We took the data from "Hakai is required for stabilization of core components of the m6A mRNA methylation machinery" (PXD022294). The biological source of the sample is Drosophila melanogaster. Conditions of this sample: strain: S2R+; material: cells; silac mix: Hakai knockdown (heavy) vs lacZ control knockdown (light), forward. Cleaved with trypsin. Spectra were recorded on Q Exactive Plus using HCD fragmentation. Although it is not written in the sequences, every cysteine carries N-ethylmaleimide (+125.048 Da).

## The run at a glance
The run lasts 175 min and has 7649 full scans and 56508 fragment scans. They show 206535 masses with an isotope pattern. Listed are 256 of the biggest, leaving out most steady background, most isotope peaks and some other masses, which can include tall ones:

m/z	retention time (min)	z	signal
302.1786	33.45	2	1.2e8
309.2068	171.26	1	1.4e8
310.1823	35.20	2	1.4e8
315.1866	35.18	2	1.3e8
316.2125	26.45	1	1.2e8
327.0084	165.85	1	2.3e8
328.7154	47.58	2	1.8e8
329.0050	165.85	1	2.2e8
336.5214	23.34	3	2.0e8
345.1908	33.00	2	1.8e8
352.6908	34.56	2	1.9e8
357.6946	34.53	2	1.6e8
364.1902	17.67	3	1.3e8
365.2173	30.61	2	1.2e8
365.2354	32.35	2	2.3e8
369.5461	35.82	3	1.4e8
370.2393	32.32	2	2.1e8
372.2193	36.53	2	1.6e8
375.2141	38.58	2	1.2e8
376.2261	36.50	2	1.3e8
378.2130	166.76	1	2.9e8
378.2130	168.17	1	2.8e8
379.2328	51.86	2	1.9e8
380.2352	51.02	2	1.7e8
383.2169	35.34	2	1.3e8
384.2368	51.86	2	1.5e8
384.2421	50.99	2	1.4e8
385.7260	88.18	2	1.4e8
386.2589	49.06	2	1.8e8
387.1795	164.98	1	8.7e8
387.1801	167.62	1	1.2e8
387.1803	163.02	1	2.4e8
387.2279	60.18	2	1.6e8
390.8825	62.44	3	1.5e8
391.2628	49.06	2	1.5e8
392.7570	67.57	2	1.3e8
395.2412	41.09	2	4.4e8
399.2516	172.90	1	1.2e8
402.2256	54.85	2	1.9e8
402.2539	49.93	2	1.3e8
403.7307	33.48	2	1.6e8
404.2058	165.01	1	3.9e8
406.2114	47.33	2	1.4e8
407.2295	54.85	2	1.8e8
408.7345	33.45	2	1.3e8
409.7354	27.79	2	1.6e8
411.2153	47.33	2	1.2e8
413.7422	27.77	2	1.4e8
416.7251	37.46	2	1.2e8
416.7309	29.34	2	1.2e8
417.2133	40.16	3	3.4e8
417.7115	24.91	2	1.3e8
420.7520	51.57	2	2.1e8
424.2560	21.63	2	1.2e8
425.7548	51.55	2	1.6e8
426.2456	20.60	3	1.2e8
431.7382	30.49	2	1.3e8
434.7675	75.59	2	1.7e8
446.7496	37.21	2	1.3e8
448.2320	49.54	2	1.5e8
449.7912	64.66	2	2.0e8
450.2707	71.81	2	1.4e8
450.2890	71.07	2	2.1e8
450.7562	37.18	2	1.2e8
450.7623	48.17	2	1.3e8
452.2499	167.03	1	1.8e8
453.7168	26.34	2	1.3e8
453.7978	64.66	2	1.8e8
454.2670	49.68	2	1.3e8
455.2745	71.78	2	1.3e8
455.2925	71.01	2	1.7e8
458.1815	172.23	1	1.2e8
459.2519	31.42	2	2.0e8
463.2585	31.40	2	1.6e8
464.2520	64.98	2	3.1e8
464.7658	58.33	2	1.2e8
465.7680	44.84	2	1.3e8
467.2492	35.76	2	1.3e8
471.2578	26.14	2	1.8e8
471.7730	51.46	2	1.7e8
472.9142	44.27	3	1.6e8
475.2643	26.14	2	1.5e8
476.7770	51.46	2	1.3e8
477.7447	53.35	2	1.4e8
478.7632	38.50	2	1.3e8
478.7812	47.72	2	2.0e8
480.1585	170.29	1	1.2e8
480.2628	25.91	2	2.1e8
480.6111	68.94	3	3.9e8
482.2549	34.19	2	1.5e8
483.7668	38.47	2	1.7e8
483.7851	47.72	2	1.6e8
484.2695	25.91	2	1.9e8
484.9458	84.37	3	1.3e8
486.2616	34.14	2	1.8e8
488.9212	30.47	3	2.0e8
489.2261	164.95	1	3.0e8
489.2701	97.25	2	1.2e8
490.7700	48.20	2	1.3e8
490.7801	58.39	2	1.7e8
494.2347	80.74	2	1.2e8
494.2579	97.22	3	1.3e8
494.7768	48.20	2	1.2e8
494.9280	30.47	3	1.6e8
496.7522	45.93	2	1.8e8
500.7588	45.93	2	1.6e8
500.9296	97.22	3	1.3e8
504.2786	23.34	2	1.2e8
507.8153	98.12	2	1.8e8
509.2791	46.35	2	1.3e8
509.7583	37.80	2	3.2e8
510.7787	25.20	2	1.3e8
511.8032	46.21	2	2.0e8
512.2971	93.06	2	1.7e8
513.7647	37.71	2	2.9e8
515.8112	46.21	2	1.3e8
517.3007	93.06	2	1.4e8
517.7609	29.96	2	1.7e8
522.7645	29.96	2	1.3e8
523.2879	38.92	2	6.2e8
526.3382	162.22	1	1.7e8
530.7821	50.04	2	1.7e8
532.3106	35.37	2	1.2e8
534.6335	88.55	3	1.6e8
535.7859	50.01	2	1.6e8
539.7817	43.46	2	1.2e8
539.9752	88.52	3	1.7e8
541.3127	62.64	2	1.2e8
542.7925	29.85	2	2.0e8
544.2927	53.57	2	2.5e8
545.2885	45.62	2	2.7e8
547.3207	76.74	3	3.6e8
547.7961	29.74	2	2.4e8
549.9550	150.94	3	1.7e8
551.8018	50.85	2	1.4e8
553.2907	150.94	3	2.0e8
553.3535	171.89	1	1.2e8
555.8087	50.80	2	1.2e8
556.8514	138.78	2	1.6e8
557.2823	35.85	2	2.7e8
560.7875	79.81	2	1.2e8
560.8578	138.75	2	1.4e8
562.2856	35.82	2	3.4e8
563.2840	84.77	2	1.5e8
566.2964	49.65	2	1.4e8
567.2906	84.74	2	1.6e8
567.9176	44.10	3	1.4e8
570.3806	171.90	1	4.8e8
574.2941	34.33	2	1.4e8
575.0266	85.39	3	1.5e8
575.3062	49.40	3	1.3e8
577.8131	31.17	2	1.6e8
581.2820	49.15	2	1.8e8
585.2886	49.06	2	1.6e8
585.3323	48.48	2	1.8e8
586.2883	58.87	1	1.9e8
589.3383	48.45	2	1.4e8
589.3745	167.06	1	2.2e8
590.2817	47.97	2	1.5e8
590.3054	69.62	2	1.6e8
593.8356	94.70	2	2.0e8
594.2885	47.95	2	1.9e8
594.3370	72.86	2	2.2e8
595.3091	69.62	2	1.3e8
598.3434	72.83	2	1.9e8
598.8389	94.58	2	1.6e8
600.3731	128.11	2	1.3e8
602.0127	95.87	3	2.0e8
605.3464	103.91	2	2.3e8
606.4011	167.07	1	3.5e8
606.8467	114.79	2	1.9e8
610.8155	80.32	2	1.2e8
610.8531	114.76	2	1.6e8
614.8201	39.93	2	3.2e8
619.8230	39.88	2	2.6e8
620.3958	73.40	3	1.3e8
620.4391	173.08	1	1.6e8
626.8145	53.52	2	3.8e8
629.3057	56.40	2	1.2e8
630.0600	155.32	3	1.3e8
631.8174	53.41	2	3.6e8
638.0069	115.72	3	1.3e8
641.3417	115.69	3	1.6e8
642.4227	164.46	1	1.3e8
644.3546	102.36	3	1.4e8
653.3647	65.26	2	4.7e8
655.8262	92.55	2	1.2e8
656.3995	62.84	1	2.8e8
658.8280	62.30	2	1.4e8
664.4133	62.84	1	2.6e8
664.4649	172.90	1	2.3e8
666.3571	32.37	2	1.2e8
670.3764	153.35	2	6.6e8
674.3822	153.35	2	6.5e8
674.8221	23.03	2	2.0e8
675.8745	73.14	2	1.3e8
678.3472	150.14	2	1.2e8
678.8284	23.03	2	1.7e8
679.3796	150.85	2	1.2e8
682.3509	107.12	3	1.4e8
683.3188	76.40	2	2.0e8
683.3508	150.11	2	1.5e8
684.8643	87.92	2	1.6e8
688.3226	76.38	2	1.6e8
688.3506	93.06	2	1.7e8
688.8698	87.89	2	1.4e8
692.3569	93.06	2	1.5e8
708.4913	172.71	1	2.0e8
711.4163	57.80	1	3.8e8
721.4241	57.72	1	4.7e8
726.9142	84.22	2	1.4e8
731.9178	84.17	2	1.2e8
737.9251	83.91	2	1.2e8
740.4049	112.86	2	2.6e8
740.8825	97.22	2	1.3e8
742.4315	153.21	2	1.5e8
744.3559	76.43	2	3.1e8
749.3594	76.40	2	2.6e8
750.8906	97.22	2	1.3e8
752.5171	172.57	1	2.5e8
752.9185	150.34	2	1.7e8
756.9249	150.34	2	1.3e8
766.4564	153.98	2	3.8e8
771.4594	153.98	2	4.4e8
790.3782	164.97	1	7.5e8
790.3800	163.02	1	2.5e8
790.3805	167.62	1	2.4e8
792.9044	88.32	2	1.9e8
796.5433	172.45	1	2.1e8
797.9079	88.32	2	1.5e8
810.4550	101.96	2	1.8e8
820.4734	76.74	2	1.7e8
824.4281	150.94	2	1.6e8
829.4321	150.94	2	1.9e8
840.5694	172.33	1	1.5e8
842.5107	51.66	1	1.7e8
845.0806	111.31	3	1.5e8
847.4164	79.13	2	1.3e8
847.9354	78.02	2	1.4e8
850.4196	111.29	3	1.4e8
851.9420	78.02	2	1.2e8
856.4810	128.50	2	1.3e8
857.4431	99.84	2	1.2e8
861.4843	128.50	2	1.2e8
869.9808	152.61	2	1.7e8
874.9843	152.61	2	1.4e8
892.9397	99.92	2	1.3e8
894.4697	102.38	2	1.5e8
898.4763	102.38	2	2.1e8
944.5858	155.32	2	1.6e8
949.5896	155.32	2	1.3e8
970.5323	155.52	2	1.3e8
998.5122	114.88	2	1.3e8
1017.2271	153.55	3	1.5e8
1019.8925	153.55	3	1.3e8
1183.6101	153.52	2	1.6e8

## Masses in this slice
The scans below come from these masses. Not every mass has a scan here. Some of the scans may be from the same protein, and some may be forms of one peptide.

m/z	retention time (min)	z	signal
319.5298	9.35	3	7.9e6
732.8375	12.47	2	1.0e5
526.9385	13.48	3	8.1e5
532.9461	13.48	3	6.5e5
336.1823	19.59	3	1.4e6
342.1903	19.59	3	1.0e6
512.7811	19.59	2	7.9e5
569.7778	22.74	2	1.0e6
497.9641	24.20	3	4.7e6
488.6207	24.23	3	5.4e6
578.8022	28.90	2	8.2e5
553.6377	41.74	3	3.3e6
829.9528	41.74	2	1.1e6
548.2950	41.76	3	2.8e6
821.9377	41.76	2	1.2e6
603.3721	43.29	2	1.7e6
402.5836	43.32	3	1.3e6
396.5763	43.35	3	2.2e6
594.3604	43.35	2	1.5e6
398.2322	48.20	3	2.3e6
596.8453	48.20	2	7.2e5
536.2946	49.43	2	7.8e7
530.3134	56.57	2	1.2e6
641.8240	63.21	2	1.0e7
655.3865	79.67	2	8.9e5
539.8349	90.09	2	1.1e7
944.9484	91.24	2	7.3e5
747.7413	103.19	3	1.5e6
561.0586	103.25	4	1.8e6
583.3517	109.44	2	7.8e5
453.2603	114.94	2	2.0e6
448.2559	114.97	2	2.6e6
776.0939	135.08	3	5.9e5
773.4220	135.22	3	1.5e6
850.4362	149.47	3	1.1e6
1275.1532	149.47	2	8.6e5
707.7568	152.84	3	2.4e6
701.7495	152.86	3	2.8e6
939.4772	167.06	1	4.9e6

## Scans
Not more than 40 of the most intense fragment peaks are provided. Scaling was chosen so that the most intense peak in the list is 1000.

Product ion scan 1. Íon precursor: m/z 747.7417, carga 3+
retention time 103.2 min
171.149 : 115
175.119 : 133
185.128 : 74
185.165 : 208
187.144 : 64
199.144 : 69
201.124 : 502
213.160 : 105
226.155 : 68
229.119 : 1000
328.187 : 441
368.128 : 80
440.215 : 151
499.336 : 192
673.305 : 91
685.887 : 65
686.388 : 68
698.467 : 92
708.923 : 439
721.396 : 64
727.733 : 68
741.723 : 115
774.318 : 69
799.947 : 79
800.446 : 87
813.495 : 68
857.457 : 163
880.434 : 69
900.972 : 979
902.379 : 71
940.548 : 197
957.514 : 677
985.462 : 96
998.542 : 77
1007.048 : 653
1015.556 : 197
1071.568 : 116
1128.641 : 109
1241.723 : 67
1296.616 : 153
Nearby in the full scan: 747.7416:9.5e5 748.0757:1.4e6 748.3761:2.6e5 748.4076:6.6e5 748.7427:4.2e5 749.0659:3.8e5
Best candidate: VEVISDDIELISDDAKPVKR [very high]
Source protein: Suppressor of variegation 2-10, isoform I (Su(var)2-10, A1Z7P5)
What each peak is:
175.12	y1
185.17	internal VI-CO
201.12	a2
213.16	internal VI
226.16	internal KP
229.12	b2
328.19	b3
499.34	y4
685.89	y12(2+)
686.39	y12(2+) iso1
698.47	y6
799.95	y14(2+)
800.45	y14(2+) iso1
813.50	y7
857.46	y15(2+)
900.97	y16(2+)
957.51	y17(2+)
1007.05	y18(2+)
1015.56	y9
1071.57	y19(2+)
1128.64	y10
1241.72	y11

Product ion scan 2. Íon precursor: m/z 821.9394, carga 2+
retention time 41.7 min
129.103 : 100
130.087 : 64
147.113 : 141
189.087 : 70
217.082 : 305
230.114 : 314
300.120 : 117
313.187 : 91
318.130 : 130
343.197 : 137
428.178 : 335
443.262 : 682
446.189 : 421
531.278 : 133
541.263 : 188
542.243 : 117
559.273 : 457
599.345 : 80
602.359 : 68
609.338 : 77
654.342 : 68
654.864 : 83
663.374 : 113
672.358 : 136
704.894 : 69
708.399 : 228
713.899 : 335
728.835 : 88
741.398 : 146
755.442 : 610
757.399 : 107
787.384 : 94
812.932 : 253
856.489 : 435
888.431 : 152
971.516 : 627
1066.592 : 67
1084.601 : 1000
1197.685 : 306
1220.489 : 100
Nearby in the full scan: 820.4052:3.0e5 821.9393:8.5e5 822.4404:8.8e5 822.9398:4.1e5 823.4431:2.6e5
Best candidate: SETQILDTPSKPAQK [very high]
Source protein: Suppressor of variegation 2-10, isoform I (Su(var)2-10, A1Z7P5)
What each peak is:
129.10	y1-H2O
130.09	y1-NH3
147.11	y1
189.09	a2
217.08	b2
230.11	internal TQ
300.12	b3-H2O
313.19	internal PSK
318.13	b3
343.20	internal TQI
428.18	b4-H2O
443.26	y4
446.19	b4
531.28	a5
541.26	b5-H2O
542.24	b5-NH3
559.27	b5
599.35	y11(2+)
609.34	internal PSKPAQ
654.34	b6-H2O
654.86	y12-NH3(2+)
663.37	y12(2+)
672.36	b6
704.89	y13-H2O(2+)
713.90	y13(2+)
755.44	y7
787.38	b7
812.93	p-H2O(2+)
856.49	y8
888.43	b8
971.52	y9
1066.59	y10-H2O
1084.60	y10
1197.69	y11

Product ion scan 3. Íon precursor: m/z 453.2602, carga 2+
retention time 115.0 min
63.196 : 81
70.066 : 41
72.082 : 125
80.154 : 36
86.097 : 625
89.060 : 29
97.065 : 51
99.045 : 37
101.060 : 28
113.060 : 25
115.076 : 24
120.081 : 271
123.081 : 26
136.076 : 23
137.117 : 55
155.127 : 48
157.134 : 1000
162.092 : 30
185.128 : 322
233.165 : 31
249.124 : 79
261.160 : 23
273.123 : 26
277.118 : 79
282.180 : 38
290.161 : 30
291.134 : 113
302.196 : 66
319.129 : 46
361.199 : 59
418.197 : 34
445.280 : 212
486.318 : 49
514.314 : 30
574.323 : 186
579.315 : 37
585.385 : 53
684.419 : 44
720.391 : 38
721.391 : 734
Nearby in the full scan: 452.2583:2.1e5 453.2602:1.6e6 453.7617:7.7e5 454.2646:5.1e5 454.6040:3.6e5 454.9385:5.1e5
Best candidate: AIFEFLR(+10) [high]
Source protein: Carboxylic ester hydrolase (alpha-Est10, A0A0B4K6L1)
What each peak is:
86.10	imm(L/I)
120.08	imm(F)
157.13	a2
185.13	b2
233.17	internal IF-CO
249.12	internal FE-CO
261.16	internal IF
277.12	internal FE
361.20	y5(2+)
445.28	y3
574.32	y4
721.39	b6

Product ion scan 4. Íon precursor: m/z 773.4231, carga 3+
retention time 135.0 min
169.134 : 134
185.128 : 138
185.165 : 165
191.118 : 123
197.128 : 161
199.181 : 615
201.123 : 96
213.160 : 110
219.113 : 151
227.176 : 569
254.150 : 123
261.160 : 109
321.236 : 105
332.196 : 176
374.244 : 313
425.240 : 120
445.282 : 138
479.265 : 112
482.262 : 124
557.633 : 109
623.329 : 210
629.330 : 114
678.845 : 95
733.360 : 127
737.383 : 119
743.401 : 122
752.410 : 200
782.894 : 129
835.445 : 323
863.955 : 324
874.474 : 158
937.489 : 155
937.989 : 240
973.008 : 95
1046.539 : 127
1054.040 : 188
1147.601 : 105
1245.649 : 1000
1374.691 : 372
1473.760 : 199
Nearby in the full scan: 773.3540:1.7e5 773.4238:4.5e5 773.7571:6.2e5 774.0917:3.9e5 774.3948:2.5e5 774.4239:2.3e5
Best candidate: ILFAFGPVVEPYTTEHTVVAK [high]
Source protein: Carboxylic ester hydrolase (alpha-Est10, A0A0B4K6L1)
What each peak is:
169.13	internal PV-CO
191.12	internal FA-CO
197.13	internal PV
199.18	a2
201.12	y2-NH3
219.11	internal FA
227.18	b2
254.15	internal GPV
261.16	internal LF
332.20	internal LFA
374.24	b3
425.24	internal PVVE
445.28	b4
479.27	internal LFAF
623.33	y11(2+)
678.85	y12-H2O(2+)
737.38	y13(2+)
835.45	y15(2+)
863.96	y16(2+)
937.49	y17(2+)
937.99	y17(2+) iso1
973.01	y18(2+)
1046.54	y19(2+)
1245.65	y11
1374.69	y12
1473.76	y13

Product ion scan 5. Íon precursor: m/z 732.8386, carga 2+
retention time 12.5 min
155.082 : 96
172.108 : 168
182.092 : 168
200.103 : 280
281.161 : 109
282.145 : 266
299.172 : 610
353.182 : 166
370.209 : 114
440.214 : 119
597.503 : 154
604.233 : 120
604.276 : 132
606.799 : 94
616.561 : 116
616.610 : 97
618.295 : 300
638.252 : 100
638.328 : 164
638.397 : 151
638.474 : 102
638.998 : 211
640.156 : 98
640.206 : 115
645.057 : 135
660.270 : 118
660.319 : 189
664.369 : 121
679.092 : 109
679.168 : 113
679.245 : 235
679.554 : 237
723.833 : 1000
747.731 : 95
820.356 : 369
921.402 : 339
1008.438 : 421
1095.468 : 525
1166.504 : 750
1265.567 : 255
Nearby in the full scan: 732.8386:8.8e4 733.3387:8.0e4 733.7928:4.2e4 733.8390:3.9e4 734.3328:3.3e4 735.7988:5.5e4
Best candidate: QAVASSTSN(deam)GSGGGQR [high]
Source protein: Suppressor of variegation 2-10, isoform I (Su(var)2-10, A1Z7P5)
What each peak is:
172.11	a2
182.09	b2-H2O
200.10	b2
281.16	b3-H2O
282.15	b3-NH3
299.17	b3
353.18	b4-NH3
370.21	b4
440.21	b5-NH3
618.30	y7
723.83	p-H2O(2+)
820.36	y9
921.40	y10
1008.44	y11
1095.47	y12
1166.50	y13
1265.57	y14

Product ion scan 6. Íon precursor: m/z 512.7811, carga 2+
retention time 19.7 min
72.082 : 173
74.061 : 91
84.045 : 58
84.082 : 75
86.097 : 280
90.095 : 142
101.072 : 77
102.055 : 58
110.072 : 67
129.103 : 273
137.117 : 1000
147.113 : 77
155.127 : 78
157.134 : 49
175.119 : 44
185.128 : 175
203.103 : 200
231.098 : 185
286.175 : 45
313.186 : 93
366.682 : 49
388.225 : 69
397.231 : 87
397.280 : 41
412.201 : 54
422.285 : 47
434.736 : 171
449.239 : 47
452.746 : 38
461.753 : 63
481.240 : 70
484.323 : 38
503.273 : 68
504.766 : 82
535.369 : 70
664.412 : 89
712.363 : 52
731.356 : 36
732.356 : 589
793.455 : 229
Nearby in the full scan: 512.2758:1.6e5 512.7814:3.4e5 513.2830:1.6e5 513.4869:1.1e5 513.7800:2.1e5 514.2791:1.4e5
Best candidate: GVK(+8)PADYTR(+10) [very high]
Source protein: Suppressor of variegation 2-10, isoform I (Su(var)2-10, A1Z7P5)
What each peak is:
72.08	imm(V)
74.06	imm(T)
129.10	a2
185.13	y1
286.18	y2
366.68	y6(2+)
434.74	y7(2+)
449.24	y3
732.36	y6

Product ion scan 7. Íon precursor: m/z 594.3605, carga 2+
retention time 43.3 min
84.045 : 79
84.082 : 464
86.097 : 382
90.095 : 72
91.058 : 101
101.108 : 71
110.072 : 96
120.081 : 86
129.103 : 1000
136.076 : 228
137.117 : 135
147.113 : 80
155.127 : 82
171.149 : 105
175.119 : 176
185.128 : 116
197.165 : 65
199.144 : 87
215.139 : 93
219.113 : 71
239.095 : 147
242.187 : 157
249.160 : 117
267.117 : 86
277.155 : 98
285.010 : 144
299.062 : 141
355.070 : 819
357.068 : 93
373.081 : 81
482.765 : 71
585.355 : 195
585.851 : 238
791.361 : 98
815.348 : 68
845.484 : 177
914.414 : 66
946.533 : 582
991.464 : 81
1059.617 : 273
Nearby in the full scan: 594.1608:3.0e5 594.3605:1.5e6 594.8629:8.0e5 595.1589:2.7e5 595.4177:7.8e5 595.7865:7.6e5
Best candidate: KLTSTQLLQR [high]
Source protein: Suppressor of variegation 2-10, isoform I (Su(var)2-10, A1Z7P5)
What each peak is:
84.05	imm(Q-NH3)
84.08	imm(K-NH3)
86.10	imm(L/I)
101.11	a1
175.12	y1
242.19	b2
585.36	p-H2O(2+)
585.85	p-NH3(2+)
845.48	y7
946.53	y8
1059.62	y9

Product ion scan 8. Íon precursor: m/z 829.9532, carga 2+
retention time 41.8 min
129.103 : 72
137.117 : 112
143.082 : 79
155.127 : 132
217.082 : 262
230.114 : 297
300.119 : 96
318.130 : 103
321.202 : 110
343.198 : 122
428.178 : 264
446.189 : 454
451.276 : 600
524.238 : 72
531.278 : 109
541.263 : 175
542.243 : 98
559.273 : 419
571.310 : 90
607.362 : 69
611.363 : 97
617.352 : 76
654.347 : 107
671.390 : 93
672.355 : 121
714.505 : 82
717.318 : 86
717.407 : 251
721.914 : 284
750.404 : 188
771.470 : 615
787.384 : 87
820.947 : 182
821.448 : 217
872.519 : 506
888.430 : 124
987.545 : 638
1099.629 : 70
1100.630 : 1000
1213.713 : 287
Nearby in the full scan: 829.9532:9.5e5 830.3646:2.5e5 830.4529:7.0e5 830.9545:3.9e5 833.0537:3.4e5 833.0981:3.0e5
Relative to scan 2, this peptide measures about 16.03 Da heavier. Recurring here: scan 2's b2, b3, b4, b5, b6, b7 and b8. Shifted by that mass: scan 2's y7 to 771.47, y8 to 872.52, y9 to 987.55, y10 to 1100.63, y11 to 1213.71.
Best candidate: SETQILDTPSK(+8)PAQK(+8) [very high]
Source protein: Suppressor of variegation 2-10, isoform I (Su(var)2-10, A1Z7P5)
What each peak is:
137.12	y1-H2O
155.13	y1
217.08	b2
230.11	internal TQ
300.12	b3-H2O
318.13	b3
321.20	internal PSK(+8)
343.20	internal TQI
428.18	b4-H2O
446.19	b4
451.28	y4
531.28	a5
541.26	b5-H2O
542.24	b5-NH3
559.27	b5
607.36	y11(2+)
617.35	internal PSK(+8)PAQ
654.35	b6-H2O
671.39	y12(2+)
672.36	b6
721.91	y13(2+)
771.47	y7
787.38	b7
820.95	p-H2O(2+)
821.45	p-H2O(2+) iso1
872.52	y8
888.43	b8
987.55	y9
1100.63	y10
1213.71	y11

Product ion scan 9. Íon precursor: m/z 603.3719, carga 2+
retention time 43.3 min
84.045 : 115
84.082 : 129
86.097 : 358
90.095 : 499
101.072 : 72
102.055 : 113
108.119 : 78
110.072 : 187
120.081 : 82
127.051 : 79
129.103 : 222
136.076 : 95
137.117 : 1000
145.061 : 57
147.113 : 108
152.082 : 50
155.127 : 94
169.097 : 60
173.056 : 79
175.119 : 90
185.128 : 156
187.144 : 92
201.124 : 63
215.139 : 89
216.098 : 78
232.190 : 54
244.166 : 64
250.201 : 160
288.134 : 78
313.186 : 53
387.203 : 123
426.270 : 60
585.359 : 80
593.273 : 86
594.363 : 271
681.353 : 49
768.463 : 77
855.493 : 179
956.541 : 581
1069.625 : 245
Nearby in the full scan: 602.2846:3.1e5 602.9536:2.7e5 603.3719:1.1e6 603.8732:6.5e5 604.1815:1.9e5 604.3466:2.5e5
Best candidate: K(+8)LTSTQLLQR(+10) [very high]
Source protein: Suppressor of variegation 2-10, isoform I (Su(var)2-10, A1Z7P5)
What each peak is:
84.05	imm(Q-NH3)
86.10	imm(L/I)
101.07	imm(Q)
185.13	y1
232.19	b2-H2O
250.20	b2
313.19	y2
426.27	y3
594.36	p-H2O(2+)
768.46	y6
855.49	y7
956.54	y8
1069.63	y9

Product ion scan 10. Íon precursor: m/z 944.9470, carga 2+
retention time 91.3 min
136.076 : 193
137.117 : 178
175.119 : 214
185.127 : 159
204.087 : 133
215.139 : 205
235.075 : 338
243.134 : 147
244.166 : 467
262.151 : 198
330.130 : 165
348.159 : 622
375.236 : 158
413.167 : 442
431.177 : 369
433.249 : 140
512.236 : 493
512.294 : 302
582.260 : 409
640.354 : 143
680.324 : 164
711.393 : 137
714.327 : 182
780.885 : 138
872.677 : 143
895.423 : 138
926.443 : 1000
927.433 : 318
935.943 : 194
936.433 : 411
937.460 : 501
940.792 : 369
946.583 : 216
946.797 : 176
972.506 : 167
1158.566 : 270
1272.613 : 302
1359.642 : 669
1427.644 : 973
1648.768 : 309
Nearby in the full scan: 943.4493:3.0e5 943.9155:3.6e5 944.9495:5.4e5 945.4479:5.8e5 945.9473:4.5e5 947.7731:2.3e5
Best candidate: (ac)-ATDTVSNGENFAQHLSR [very high]
Source protein: LD46938p (Rnf220, Q9VCV3)
What each peak is:
175.12	y1
262.15	y2
330.13	b3
375.24	y3
413.17	b4-H2O
431.18	b4
512.24	b5-H2O
512.29	y4
640.35	y5
680.32	y12(2+)
711.39	y6
935.94	p-H2O(2+)
936.43	p-NH3(2+)
972.51	y8
1158.57	y10
1272.61	y11
1359.64	y12

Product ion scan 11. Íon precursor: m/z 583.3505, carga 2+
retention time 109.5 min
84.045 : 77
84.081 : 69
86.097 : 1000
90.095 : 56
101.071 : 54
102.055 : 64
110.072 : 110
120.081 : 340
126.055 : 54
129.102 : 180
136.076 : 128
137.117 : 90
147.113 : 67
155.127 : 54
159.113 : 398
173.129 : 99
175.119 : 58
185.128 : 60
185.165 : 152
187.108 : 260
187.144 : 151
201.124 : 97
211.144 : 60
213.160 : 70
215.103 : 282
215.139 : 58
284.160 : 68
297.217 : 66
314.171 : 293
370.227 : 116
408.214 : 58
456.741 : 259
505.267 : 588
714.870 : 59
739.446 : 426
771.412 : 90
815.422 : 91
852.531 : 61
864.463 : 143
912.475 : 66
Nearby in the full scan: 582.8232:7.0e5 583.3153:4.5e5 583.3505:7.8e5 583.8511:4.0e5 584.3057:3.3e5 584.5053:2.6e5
Best candidate: DVVLPISVAPR [high]
Source protein: Protein painting of fourth (Pof, Q9W123)
What each peak is:
86.10	imm(L/I)
175.12	y1
187.11	a2
215.10	b2
314.17	b3
370.23	y7(2+)
739.45	y7
852.53	y8

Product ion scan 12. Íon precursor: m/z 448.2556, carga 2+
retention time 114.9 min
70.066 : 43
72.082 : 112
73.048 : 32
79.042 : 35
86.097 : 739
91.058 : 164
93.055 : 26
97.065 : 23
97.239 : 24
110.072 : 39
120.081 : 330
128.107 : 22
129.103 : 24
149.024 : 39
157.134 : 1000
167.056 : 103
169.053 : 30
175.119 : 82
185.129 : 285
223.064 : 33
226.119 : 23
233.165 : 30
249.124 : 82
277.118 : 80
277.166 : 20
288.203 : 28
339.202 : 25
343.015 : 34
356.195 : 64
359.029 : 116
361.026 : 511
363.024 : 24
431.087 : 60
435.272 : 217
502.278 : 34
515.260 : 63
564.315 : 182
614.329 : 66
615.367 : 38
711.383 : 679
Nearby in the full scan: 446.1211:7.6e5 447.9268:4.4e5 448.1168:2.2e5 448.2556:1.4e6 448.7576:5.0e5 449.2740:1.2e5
Against scan 3, the neutral mass is about 10.01 Da lighter. The peaks in common include that scan's b2. Moved by the same mass, divided by the ion's charge: that scan's y3 to 435.27, y4 to 564.32, y5(2+) to 356.20.
Best candidate: AIFEFLR [high]
Source protein: Carboxylic ester hydrolase (alpha-Est10, A0A0B4K6L1)
What each peak is:
86.10	imm(L/I)
120.08	imm(F)
157.13	a2
175.12	y1
185.13	b2
249.12	internal FE-CO
277.12	internal FE
288.20	y2
356.20	y5(2+)
435.27	y3
564.32	y4
711.38	y5

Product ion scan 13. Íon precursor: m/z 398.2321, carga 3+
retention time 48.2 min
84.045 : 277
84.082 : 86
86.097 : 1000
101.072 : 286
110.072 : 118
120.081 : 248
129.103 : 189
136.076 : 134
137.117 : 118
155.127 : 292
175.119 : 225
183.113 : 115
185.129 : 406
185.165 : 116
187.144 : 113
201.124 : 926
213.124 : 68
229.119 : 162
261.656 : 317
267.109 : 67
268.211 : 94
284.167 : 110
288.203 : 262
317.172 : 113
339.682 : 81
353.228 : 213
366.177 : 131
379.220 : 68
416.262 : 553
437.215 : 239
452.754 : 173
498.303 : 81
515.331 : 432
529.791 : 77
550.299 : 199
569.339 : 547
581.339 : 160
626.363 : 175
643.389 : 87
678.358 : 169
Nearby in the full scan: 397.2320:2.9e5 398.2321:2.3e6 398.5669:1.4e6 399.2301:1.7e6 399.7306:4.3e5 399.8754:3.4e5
Best candidate: VEHAIQVQLR [very high]
Source protein: Suppressor of variegation 2-10, isoform I (Su(var)2-10, A1Z7P5)
What each peak is:
84.05	imm(E-H2O)
86.10	imm(L/I)
101.07	imm(Q)
110.07	imm(H)
175.12	y1
185.13	internal AI
201.12	a2
229.12	b2
267.11	internal EH
288.20	y2
339.68	b6(2+)
366.18	b3
416.26	y3
437.22	b4
498.30	y4-NH3
515.33	y4
550.30	b5
626.36	y5-NH3
643.39	y5
678.36	b6

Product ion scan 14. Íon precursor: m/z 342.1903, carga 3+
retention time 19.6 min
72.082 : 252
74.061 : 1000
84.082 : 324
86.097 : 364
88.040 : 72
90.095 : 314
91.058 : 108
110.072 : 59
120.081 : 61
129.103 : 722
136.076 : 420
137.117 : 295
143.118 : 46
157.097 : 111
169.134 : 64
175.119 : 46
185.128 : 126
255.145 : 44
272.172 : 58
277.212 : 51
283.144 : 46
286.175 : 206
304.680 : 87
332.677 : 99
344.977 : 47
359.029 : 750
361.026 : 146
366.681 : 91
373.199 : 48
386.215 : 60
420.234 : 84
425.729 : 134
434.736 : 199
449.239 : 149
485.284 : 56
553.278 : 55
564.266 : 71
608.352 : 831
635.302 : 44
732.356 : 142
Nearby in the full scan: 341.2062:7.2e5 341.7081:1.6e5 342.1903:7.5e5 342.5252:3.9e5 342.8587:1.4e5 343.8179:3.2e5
The same neutral mass as scan 6, at another charge and at about the same time. The peaks in common include scan 6's y1, y2, y3, y6, y6(2+) and y7(2+).
Best candidate: GVK(+8)PADYTR(+10) [very high]
Source protein: Suppressor of variegation 2-10, isoform I (Su(var)2-10, A1Z7P5)
What each peak is:
72.08	imm(V)
74.06	imm(T)
88.04	imm(D)
129.10	a2
136.08	imm(Y)
157.10	b2
185.13	y1
286.18	y2
366.68	y6(2+)
420.23	internal K(+8)PAD
425.73	y7-H2O(2+)
434.74	y7(2+)
449.24	y3
564.27	y4
635.30	y5
732.36	y6

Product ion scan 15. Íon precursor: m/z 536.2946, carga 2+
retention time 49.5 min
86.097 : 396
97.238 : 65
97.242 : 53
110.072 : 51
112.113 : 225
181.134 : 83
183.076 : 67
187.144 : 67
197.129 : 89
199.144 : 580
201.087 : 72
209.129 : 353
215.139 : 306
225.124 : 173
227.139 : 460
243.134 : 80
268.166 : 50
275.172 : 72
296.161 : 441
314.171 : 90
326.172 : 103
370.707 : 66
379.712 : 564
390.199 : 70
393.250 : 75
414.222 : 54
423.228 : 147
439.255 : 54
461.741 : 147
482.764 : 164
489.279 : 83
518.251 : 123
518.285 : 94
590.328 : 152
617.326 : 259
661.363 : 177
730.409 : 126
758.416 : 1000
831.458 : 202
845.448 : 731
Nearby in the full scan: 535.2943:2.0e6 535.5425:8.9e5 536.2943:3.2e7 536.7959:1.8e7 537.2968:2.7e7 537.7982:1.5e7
Best candidate: unidentified

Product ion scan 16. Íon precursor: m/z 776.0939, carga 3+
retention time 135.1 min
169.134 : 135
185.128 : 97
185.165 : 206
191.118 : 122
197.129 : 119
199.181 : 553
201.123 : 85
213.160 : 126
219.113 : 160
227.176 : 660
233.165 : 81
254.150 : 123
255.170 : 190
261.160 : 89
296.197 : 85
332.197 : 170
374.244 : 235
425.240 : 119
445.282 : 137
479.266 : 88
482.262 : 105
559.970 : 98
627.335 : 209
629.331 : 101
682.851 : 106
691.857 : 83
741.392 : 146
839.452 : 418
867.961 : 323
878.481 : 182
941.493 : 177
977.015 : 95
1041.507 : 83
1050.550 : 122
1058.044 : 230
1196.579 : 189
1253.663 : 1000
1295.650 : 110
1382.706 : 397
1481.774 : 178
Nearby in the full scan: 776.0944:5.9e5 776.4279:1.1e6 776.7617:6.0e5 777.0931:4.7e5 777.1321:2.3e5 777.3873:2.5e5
Compared with scan 4, this peptide measures about 8.01 Da heavier. The peaks in common include that scan's b2, b3 and b4. Moved by the same mass, divided by the ion's charge: that scan's y11 to 1253.66, y11(2+) to 627.34, y12 to 1382.71, y13 to 1481.77, y13(2+) to 741.39.
Best candidate: ILFAFGPVVEPYTTEHTVVAK(+8) [high]
Source protein: Carboxylic ester hydrolase (alpha-Est10, A0A0B4K6L1)
What each peak is:
169.13	internal PV-CO
191.12	internal FA-CO
197.13	internal PV
199.18	a2
201.12	internal TV
219.11	internal FA
227.18	b2
233.17	internal LF-CO
254.15	internal GPV
261.16	internal LF
296.20	internal PVV
332.20	internal LFA
374.24	b3
425.24	internal PVVE
445.28	b4
479.27	internal LFAF
627.34	y11(2+)
682.85	y12-H2O(2+)
691.86	y12(2+)
741.39	y13(2+)
839.45	y15(2+)
867.96	y16(2+)
941.49	y17(2+)
977.02	y18(2+)
1050.55	y19(2+)
1253.66	y11
1382.71	y12
1481.77	y13

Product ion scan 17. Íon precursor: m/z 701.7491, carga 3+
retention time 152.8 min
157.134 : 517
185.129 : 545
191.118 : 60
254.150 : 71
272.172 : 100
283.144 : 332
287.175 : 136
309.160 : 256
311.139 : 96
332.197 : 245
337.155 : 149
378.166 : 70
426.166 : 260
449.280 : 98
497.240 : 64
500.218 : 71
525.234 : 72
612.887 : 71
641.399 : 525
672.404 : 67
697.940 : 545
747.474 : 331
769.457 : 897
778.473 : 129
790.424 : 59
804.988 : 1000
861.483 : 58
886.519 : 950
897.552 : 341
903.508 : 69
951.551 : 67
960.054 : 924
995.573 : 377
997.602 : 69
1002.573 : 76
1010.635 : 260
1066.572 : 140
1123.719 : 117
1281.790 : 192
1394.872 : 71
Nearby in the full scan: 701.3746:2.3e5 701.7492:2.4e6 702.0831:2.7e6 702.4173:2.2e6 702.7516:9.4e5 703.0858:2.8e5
Best candidate: LAFYDVLGTLIKPSTLVPR [very high]
Source protein: Suppressor of variegation 2-10, isoform I (Su(var)2-10, A1Z7P5)
What each peak is:
157.13	a2
185.13	b2
272.17	y2
283.14	internal FY-CO
311.14	internal FY
332.20	b3
378.17	internal YDV
426.17	internal FYD
449.28	y8(2+)
525.23	internal FYDV
612.89	y11(2+)
641.40	y12(2+)
672.40	y6
697.94	y13(2+)
747.47	y14(2+)
769.46	y7
804.99	y15(2+)
886.52	y16(2+)
897.55	y8
960.05	y17(2+)
995.57	y18(2+)
1010.64	y9
1123.72	y10
1281.79	y12
1394.87	y13

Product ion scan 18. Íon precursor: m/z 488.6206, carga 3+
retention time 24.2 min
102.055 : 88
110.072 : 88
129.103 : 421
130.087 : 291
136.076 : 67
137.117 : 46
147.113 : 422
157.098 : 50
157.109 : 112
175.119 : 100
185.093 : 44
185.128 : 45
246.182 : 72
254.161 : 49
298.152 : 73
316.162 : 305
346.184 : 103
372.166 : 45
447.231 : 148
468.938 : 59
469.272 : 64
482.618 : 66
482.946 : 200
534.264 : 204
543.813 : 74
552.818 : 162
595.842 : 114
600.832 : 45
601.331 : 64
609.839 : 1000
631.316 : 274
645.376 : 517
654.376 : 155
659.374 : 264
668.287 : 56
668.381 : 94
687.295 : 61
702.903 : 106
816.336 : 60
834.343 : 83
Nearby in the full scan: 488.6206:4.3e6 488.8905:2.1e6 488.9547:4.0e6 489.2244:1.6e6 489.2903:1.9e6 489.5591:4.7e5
Best candidate: RPPRPVNVTSNVK [high]
Source protein: Suppressor of variegation 2-10, isoform I (Su(var)2-10, A1Z7P5)
What each peak is:
129.10	y1-H2O
130.09	y1-NH3
147.11	y1
246.18	y2
254.16	b2
482.62	p-H2O(3+)
482.95	p-NH3(3+)
543.81	b10-H2O(2+)
552.82	b10(2+)
600.83	b11-H2O(2+)
601.33	b11-NH3(2+)
609.84	b11(2+)
645.38	y12-H2O(2+)
654.38	y12(2+)
659.37	b12(2+)
Probably co-isolated: YAHTMTEPSTGNR (3+), giving y1 175.12, y3 346.18, b3 372.17, y4 447.23, y5 534.26, y6 631.32, b7 834.34

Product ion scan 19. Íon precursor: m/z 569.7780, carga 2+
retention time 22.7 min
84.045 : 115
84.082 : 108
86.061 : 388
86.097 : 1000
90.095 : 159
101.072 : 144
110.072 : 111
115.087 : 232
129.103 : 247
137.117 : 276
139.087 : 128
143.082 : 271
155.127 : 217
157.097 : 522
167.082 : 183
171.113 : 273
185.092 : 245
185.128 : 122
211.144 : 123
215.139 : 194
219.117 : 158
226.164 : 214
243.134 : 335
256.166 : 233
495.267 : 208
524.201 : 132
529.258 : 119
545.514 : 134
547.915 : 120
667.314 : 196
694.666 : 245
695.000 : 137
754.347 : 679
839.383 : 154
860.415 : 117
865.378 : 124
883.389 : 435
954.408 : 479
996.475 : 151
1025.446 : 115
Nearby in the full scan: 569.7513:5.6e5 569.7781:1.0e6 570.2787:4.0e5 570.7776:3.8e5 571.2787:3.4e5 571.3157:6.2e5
Best candidate: AALESGDGPDAK(+8) [very high]
Source protein: Protein painting of fourth (Pof, Q9W123)
What each peak is:
84.05	imm(E-H2O)
86.10	imm(L/I)
115.09	a2
137.12	y1-H2O
143.08	b2
155.13	y1
185.13	internal AL
215.14	internal LE-CO
226.16	y2
243.13	internal LE
256.17	b3
495.27	y5
529.26	b6
667.31	y7
754.35	y8
865.38	y9-H2O
883.39	y9
996.48	y10

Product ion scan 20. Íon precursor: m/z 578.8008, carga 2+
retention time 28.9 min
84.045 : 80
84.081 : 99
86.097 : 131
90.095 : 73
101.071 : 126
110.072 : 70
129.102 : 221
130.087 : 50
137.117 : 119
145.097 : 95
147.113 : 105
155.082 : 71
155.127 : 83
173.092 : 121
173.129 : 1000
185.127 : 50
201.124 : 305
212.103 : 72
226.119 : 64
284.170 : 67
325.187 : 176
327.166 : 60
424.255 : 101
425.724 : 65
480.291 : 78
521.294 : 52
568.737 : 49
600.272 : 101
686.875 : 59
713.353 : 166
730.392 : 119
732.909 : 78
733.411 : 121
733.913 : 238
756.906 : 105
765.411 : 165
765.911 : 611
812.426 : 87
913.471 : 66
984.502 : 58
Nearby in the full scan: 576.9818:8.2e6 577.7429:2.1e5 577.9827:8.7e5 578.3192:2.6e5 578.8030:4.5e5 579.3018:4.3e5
Best candidate: ATATVLSNDEK(+8) [very high]
Source protein: Carboxylic ester hydrolase (alpha-Est10, A0A0B4K6L1)
What each peak is:
84.05	imm(E-H2O)
86.10	imm(L/I)
137.12	y1-H2O
145.10	a2
155.08	b2-H2O
155.13	y1
173.09	b2
226.12	b3-H2O
284.17	y2
327.17	b4-H2O
600.27	y5
713.35	y6
812.43	y7
913.47	y8
984.50	y9

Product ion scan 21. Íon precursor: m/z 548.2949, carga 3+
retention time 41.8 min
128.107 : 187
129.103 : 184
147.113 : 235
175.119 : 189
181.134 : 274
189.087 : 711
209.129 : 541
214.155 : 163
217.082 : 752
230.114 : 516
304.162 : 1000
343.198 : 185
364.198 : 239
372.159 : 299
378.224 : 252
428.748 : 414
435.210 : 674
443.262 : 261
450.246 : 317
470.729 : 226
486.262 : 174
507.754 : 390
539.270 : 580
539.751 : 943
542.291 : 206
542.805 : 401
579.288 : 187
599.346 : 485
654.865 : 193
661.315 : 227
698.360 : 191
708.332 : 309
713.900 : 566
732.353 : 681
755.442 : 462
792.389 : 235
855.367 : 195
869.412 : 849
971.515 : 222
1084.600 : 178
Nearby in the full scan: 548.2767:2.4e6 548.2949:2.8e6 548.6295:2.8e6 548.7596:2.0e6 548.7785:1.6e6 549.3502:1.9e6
Same neutral mass as scan 2, at another charge and at about the same time. The peaks in common include scan 2's b2, y1, y4, y7, y9, y10, y11(2+) and y13(2+).
Best candidate: SETQILDTPSKPAQK [very high]
Source protein: Suppressor of variegation 2-10, isoform I (Su(var)2-10, A1Z7P5)
What each peak is:
129.10	y1-H2O
147.11	y1
189.09	a2
217.08	b2
343.20	internal TQI
378.22	y7(2+)
428.75	y8(2+)
443.26	y4
486.26	y9(2+)
542.29	p-H2O(3+)
542.81	y10(2+)
599.35	y11(2+)
654.87	y12-NH3(2+)
713.90	y13(2+)
755.44	y7
971.52	y9
1084.60	y10

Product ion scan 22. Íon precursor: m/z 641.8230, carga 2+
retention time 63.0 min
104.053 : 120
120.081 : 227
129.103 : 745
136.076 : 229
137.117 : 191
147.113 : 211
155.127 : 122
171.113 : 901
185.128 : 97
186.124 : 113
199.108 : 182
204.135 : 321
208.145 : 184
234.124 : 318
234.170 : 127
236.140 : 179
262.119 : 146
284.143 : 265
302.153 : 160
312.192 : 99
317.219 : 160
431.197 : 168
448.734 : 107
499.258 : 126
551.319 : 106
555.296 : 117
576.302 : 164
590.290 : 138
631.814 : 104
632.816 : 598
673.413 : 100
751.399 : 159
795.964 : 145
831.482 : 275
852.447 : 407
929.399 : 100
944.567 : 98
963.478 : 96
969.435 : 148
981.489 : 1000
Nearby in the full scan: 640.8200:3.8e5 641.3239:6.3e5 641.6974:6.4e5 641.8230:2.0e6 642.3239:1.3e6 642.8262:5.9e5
Best candidate: unidentified

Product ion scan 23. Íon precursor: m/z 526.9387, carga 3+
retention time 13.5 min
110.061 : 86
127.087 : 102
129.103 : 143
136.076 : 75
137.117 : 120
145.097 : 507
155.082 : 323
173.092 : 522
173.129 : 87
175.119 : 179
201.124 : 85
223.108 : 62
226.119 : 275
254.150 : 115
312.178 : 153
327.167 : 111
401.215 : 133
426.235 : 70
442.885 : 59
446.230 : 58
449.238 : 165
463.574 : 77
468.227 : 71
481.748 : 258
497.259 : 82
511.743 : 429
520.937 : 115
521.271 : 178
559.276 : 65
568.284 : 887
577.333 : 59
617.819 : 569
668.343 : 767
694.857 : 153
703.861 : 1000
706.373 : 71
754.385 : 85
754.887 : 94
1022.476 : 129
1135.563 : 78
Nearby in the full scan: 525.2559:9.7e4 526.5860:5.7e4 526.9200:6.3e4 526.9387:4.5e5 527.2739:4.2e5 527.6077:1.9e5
Relative to scan 20, this peptide measures about 422.21 Da heavier. Shared peaks include that scan's b2. Shifted by that mass: that scan's y1 to 577.33 (y4 here), y2 to 706.37 (y5 here), y5 to 1022.48 (y8 here), y6 to 1135.56 (y9 here).
Best candidate: ATATVLSNDEKHHR [very high]
Source protein: Carboxylic ester hydrolase (alpha-Est10, A0A0B4K6L1)
What each peak is:
145.10	a2
155.08	b2-H2O
173.09	b2
173.13	internal TV-CO
175.12	y1
201.12	internal TV
226.12	b3-H2O
312.18	y2
327.17	b4-H2O
426.24	b5-H2O
449.24	y3
468.23	y7(2+)
511.74	y8(2+)
520.94	p-H2O(3+)
521.27	p-H2O(3+) iso1
559.28	y9-H2O(2+)
568.28	y9(2+)
577.33	y4
617.82	y10(2+)
668.34	y11(2+)
694.86	y12-H2O(2+)
703.86	y12(2+)
706.37	y5
754.39	y13(2+)
754.89	y13(2+) iso1
1022.48	y8
1135.56	y9

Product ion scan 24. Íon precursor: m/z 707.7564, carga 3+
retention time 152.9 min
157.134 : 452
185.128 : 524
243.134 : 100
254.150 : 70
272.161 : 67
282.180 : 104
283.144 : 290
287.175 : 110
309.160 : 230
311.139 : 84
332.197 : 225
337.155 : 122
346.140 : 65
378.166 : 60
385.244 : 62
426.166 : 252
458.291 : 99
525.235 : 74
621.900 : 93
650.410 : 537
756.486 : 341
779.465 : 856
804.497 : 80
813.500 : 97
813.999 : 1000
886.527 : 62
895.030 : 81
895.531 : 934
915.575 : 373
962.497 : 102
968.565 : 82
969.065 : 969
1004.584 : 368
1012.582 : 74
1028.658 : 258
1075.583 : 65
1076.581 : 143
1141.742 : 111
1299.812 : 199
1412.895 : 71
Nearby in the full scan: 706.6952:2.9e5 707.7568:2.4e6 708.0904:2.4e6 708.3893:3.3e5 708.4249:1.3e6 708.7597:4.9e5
Relative to scan 17, the neutral mass is about 18.02 Da heavier. Recurring here: scan 17's b2 and b3. Shifted by that mass, divided by the ion's charge: scan 17's y8 to 915.58, y8(2+) to 458.29, y9 to 1028.66, y10 to 1141.74, y11(2+) to 621.90.
Best candidate: LAFYDVLGTLIK(+8)PSTLVPR(+10) [very high]
Source protein: Suppressor of variegation 2-10, isoform I (Su(var)2-10, A1Z7P5)
What each peak is:
157.13	a2
185.13	b2
254.15	internal LGT-H2O
272.16	internal LGT
282.18	y2
283.14	internal FY-CO
311.14	internal FY
332.20	b3
378.17	internal YDV
385.24	internal LGTL
426.17	internal FYD
458.29	y8(2+)
525.24	internal FYDV
621.90	y11(2+)
650.41	y12(2+)
756.49	y14(2+)
779.47	y7
814.00	y15(2+)
886.53	y16-H2O(2+)
895.53	y16(2+)
915.58	y8
962.50	b9-H2O
969.07	b18(2+)
1004.58	y18(2+)
1028.66	y9
1075.58	b10-H2O
1141.74	y10
1299.81	y12
1412.90	y13

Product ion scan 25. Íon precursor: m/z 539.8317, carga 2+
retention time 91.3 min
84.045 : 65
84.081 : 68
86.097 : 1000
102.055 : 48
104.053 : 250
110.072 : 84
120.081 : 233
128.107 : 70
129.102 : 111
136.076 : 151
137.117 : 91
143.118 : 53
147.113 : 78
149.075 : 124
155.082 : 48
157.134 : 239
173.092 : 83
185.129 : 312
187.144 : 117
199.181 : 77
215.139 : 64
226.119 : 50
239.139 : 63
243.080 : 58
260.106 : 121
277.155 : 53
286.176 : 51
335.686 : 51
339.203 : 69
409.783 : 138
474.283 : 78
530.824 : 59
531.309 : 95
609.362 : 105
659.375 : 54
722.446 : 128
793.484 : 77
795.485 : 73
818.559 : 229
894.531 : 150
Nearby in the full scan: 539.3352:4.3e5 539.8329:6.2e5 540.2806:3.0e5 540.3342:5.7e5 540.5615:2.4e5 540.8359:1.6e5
Best candidate: LATAIYSVIK [very high]
Source protein: a variant or close relative of Carboxylic ester hydrolase (alpha-Est10, A0A0B4K6L1)
What each peak is:
84.08	imm(K-NH3)
86.10	imm(L/I)
129.10	y1-H2O
136.08	imm(Y)
147.11	y1
155.08	internal AT-H2O
157.13	a2
173.09	internal AT
185.13	b2
277.16	internal IY
286.18	b3
339.20	b4-H2O
474.28	y9-H2O(2+)
530.82	p-H2O(2+)
609.36	y5
722.45	y6
793.48	y7
894.53	y8

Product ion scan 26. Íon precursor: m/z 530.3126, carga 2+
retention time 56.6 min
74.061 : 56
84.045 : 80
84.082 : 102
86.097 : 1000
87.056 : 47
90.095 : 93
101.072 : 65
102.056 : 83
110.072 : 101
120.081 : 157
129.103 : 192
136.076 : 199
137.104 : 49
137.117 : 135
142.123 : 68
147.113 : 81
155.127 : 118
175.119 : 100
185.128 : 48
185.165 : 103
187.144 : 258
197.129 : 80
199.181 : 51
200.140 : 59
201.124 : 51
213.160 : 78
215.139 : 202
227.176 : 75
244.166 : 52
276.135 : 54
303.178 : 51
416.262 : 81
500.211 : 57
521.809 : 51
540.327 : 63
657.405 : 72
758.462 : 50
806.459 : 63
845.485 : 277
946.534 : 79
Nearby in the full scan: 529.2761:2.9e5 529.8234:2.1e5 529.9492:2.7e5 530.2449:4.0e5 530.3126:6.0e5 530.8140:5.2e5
Against scan 7, this peptide measures about 128.10 Da lighter. Shared peaks include that scan's y1, y7 and y8.
Best candidate: LTSTQLLQR [very high]
Source protein: Suppressor of variegation 2-10, isoform I (Su(var)2-10, A1Z7P5)
What each peak is:
74.06	imm(T)
84.05	imm(Q-NH3)
86.10	imm(L/I)
101.07	imm(Q)
175.12	y1
187.14	a2
197.13	b2-H2O
199.18	internal LL-CO
215.14	b2
227.18	internal LL
303.18	y2
416.26	y3
657.41	y5
845.49	y7
946.53	y8

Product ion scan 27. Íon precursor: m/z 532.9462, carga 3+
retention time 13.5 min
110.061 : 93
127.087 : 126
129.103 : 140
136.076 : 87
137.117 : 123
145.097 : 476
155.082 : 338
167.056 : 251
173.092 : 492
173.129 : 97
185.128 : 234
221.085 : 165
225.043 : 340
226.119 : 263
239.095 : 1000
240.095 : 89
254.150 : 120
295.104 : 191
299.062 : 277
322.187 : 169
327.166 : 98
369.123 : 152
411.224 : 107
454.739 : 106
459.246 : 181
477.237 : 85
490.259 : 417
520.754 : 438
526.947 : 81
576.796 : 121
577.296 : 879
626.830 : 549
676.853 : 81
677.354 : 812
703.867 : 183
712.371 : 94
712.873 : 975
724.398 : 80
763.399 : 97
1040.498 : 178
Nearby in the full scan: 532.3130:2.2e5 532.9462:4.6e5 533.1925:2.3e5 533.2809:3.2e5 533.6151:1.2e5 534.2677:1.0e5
Compared with scan 23, this peptide measures about 18.02 Da heavier. Recurring here: scan 23's b2. Shifted by that mass, divided by the ion's charge: scan 23's y5 to 724.40, y7(2+) to 477.24, y8 to 1040.50, y8(2+) to 520.75, y9(2+) to 577.30.
Best candidate: ATATVLSNDEK(+8)HHR(+10) [very high]
Source protein: Carboxylic ester hydrolase (alpha-Est10, A0A0B4K6L1)
What each peak is:
145.10	a2
155.08	b2-H2O
173.09	b2
185.13	y1
226.12	b3-H2O
322.19	y2
327.17	b4-H2O
459.25	y3
477.24	y7(2+)
520.75	y8(2+)
526.95	p-H2O(3+)
577.30	y9(2+)
626.83	y10(2+)
677.35	y11(2+)
703.87	y12-H2O(2+)
712.87	y12(2+)
724.40	y5
763.40	y13(2+)
1040.50	y8

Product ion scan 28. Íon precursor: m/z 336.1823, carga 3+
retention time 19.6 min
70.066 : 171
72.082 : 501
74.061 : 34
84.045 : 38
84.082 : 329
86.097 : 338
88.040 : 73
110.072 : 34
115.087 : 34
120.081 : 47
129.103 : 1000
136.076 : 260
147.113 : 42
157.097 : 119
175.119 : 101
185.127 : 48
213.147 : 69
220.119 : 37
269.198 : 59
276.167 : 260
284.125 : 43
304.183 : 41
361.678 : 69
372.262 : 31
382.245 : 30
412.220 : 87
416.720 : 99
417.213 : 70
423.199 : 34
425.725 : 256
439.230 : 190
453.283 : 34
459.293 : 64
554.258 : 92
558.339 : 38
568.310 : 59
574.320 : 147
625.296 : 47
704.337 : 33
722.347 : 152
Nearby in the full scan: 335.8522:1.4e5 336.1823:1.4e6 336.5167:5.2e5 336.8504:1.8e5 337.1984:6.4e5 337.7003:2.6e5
Best candidate: GVKPADYTR [very high]
Source protein: Suppressor of variegation 2-10, isoform I (Su(var)2-10, A1Z7P5)
What each peak is:
70.07	imm(P)
72.08	imm(V)
74.06	imm(T)
84.08	imm(K-NH3)
88.04	imm(D)
129.10	a2
136.08	imm(Y)
157.10	b2
175.12	y1
220.12	y3(2+)
276.17	y2
284.13	internal PAD
361.68	y6(2+)
382.25	b4
412.22	internal KPAD
417.21	y7-NH3(2+)
425.73	y7(2+)
439.23	y3
453.28	b5
554.26	y4
568.31	b6
625.30	y5
704.34	y6-H2O
722.35	y6

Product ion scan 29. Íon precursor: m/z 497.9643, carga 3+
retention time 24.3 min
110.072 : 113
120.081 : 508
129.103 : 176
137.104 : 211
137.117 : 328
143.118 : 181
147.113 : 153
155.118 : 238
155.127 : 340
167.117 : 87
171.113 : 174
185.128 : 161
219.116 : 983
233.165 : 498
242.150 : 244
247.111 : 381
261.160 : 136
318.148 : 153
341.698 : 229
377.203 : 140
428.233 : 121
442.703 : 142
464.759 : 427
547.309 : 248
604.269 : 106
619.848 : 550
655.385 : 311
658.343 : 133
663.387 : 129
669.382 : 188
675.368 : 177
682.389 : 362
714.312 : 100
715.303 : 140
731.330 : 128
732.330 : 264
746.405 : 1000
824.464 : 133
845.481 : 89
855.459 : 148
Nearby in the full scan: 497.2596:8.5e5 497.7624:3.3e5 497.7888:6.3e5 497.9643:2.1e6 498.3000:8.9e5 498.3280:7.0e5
Best candidate: R(+10)PPR(+10)PVNVTSNVK(+8) [moderate]
Source protein: Suppressor of variegation 2-10, isoform I (Su(var)2-10, A1Z7P5), if the peptide is right
What each peak is:
137.12	y1-H2O
155.13	y1
619.85	b11(2+)
655.39	y6
663.39	y12(2+)
669.38	b12(2+)

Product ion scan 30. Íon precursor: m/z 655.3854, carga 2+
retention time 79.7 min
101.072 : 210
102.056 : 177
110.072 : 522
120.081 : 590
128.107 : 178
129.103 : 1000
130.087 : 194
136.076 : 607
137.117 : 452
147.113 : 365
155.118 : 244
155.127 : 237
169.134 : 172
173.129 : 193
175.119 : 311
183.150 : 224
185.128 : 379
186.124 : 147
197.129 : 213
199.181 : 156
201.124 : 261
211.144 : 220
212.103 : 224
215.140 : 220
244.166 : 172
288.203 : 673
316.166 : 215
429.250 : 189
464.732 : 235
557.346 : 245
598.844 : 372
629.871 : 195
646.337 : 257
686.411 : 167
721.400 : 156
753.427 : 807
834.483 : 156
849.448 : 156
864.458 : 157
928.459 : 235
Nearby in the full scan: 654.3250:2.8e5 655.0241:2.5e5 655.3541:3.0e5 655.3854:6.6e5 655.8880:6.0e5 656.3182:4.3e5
Best candidate: IPFAKPPVGDLR [very high]
Source protein: Carboxylic ester hydrolase (alpha-Est10, A0A0B4K6L1)
What each peak is:
120.08	imm(F)
175.12	y1
183.15	a2
211.14	b2
288.20	y2
316.17	internal PFA
429.25	b4
557.35	b5
598.84	y11(2+)
753.43	y7

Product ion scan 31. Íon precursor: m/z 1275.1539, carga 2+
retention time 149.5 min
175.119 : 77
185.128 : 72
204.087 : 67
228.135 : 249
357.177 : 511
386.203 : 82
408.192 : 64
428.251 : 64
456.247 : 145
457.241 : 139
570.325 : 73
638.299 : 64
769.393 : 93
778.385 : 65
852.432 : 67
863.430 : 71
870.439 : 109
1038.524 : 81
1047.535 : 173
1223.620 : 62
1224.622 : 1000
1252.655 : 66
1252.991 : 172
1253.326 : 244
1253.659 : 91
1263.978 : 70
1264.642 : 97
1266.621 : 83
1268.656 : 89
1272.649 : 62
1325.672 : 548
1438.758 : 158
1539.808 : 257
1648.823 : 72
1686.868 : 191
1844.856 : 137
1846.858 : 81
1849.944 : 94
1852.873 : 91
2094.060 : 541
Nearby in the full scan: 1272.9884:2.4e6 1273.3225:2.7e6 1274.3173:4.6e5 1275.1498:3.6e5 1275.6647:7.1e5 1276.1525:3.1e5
Best candidate: VQEVPFYFTLTPQQATEIASNR(+10) [very high]
Source protein: Suppressor of variegation 2-10, isoform I (Su(var)2-10, A1Z7P5)
What each peak is:
185.13	y1
228.14	b2
357.18	b3
386.20	y3
408.19	internal PFY
428.25	a4
456.25	b4
457.24	y4
570.33	y5
769.39	internal PFYFTL
863.43	b7
1038.52	y18-H2O(2+)
1047.54	y18(2+)
1224.62	b10
1325.67	b11
1438.76	y13
1539.81	y14
1686.87	y15
1849.94	y16
2094.06	y18

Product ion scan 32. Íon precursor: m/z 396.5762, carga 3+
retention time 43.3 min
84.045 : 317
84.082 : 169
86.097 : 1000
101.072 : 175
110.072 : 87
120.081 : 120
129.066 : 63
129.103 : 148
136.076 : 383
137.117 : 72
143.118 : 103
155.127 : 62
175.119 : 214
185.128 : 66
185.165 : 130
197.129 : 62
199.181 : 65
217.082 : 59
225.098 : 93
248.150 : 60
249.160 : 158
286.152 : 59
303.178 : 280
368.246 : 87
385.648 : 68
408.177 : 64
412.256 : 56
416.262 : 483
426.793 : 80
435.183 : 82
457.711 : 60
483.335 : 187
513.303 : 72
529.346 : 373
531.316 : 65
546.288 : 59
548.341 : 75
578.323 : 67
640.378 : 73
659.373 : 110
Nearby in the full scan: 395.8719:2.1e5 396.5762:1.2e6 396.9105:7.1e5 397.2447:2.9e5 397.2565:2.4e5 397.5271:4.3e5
Relative to scan 26, the neutral mass is about 128.10 Da heavier. The peaks in common include scan 26's y1, y2 and y3.
Best candidate: KLTSTQLLQR [very high]
Source protein: Suppressor of variegation 2-10, isoform I (Su(var)2-10, A1Z7P5)
What each peak is:
84.05	imm(Q-NH3)
84.08	imm(K-NH3)
86.10	imm(L/I)
101.07	imm(Q)
175.12	y1
286.15	y2-NH3
303.18	y2
412.26	b4-H2O
416.26	y3
513.30	b5-H2O
529.35	y4
531.32	b5
640.38	y5-NH3
659.37	b6

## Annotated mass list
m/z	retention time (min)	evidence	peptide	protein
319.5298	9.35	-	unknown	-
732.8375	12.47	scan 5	QAVASSTSN(deam)GSGGGQR	Su(var)2-10
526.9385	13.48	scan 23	ATATVLSNDEKHHR	alpha-Est10
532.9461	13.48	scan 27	ATATVLSNDEK(+8)HHR(+10)	alpha-Est10
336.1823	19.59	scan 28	GVKPADYTR	Su(var)2-10
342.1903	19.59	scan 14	GVK(+8)PADYTR(+10)	Su(var)2-10
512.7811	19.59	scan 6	GVK(+8)PADYTR(+10)	Su(var)2-10
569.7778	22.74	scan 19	AALESGDGPDAK(+8)	Pof
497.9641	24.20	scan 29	R(+10)PPR(+10)PVNVTSNVK(+8) (uncertain)	Su(var)2-10, if the peptide is right
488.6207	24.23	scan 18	RPPRPVNVTSNVK	Su(var)2-10
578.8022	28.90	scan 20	ATATVLSNDEK(+8)	alpha-Est10
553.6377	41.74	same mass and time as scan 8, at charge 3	SETQILDTPSK(+8)PAQK(+8)	Su(var)2-10
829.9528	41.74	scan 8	SETQILDTPSK(+8)PAQK(+8)	Su(var)2-10
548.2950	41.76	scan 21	SETQILDTPSKPAQK	Su(var)2-10
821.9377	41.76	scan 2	SETQILDTPSKPAQK	Su(var)2-10
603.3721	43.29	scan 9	K(+8)LTSTQLLQR(+10)	Su(var)2-10
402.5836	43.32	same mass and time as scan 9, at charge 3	K(+8)LTSTQLLQR(+10)	Su(var)2-10
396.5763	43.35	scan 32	KLTSTQLLQR	Su(var)2-10
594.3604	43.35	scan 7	KLTSTQLLQR	Su(var)2-10
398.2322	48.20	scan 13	VEHAIQVQLR	Su(var)2-10
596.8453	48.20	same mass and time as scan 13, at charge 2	VEHAIQVQLR	Su(var)2-10
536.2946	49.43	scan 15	unknown	-
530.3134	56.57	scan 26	LTSTQLLQR	Su(var)2-10
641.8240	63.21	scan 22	unknown	-
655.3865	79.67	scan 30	IPFAKPPVGDLR	alpha-Est10
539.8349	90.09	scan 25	LATAIYSVIK	a variant or close relative of alpha-Est10
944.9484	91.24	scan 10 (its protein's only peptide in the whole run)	(ac)-ATDTVSNGENFAQHLSR	Rnf220 (rests on one peptide)
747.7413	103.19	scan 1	VEVISDDIELISDDAKPVKR	Su(var)2-10
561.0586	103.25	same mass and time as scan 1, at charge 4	VEVISDDIELISDDAKPVKR	Su(var)2-10
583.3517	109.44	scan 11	DVVLPISVAPR	Pof
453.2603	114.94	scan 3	AIFEFLR(+10)	alpha-Est10
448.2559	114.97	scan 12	AIFEFLR	alpha-Est10
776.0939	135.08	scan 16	ILFAFGPVVEPYTTEHTVVAK(+8)	alpha-Est10
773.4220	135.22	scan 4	ILFAFGPVVEPYTTEHTVVAK	alpha-Est10
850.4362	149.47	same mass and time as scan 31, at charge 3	VQEVPFYFTLTPQQATEIASNR(+10)	Su(var)2-10
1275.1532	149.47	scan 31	VQEVPFYFTLTPQQATEIASNR(+10)	Su(var)2-10
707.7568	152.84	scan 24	LAFYDVLGTLIK(+8)PSTLVPR(+10)	Su(var)2-10
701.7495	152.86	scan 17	LAFYDVLGTLIKPSTLVPR	Su(var)2-10
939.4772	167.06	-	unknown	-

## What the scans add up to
- Scans 1, 2, 5, 6, 7, 8, 9, 13, 14, 17, 18, 21, 24, 26, 28, 31 and 32: 10 peptides of Suppressor of variegation 2-10, isoform I (Su(var)2-10, A1Z7P5). These scans cover residues 177-195, 200-221, 229-238, 282-294, 324-333, 338-346, 460-494 and 535-550 of its 640 residues. Scan 29 may belong here too.
- Scans 3, 4, 12, 16, 20, 23, 25, 27 and 30: 6 peptides of Carboxylic ester hydrolase (alpha-Est10, A0A0B4K6L1) or of its close relatives.
- Scans 11 and 19: 2 peptides of Protein painting of fourth (Pof, Q9W123). These scans cover residues 6-17 and 157-167 of its 495 residues.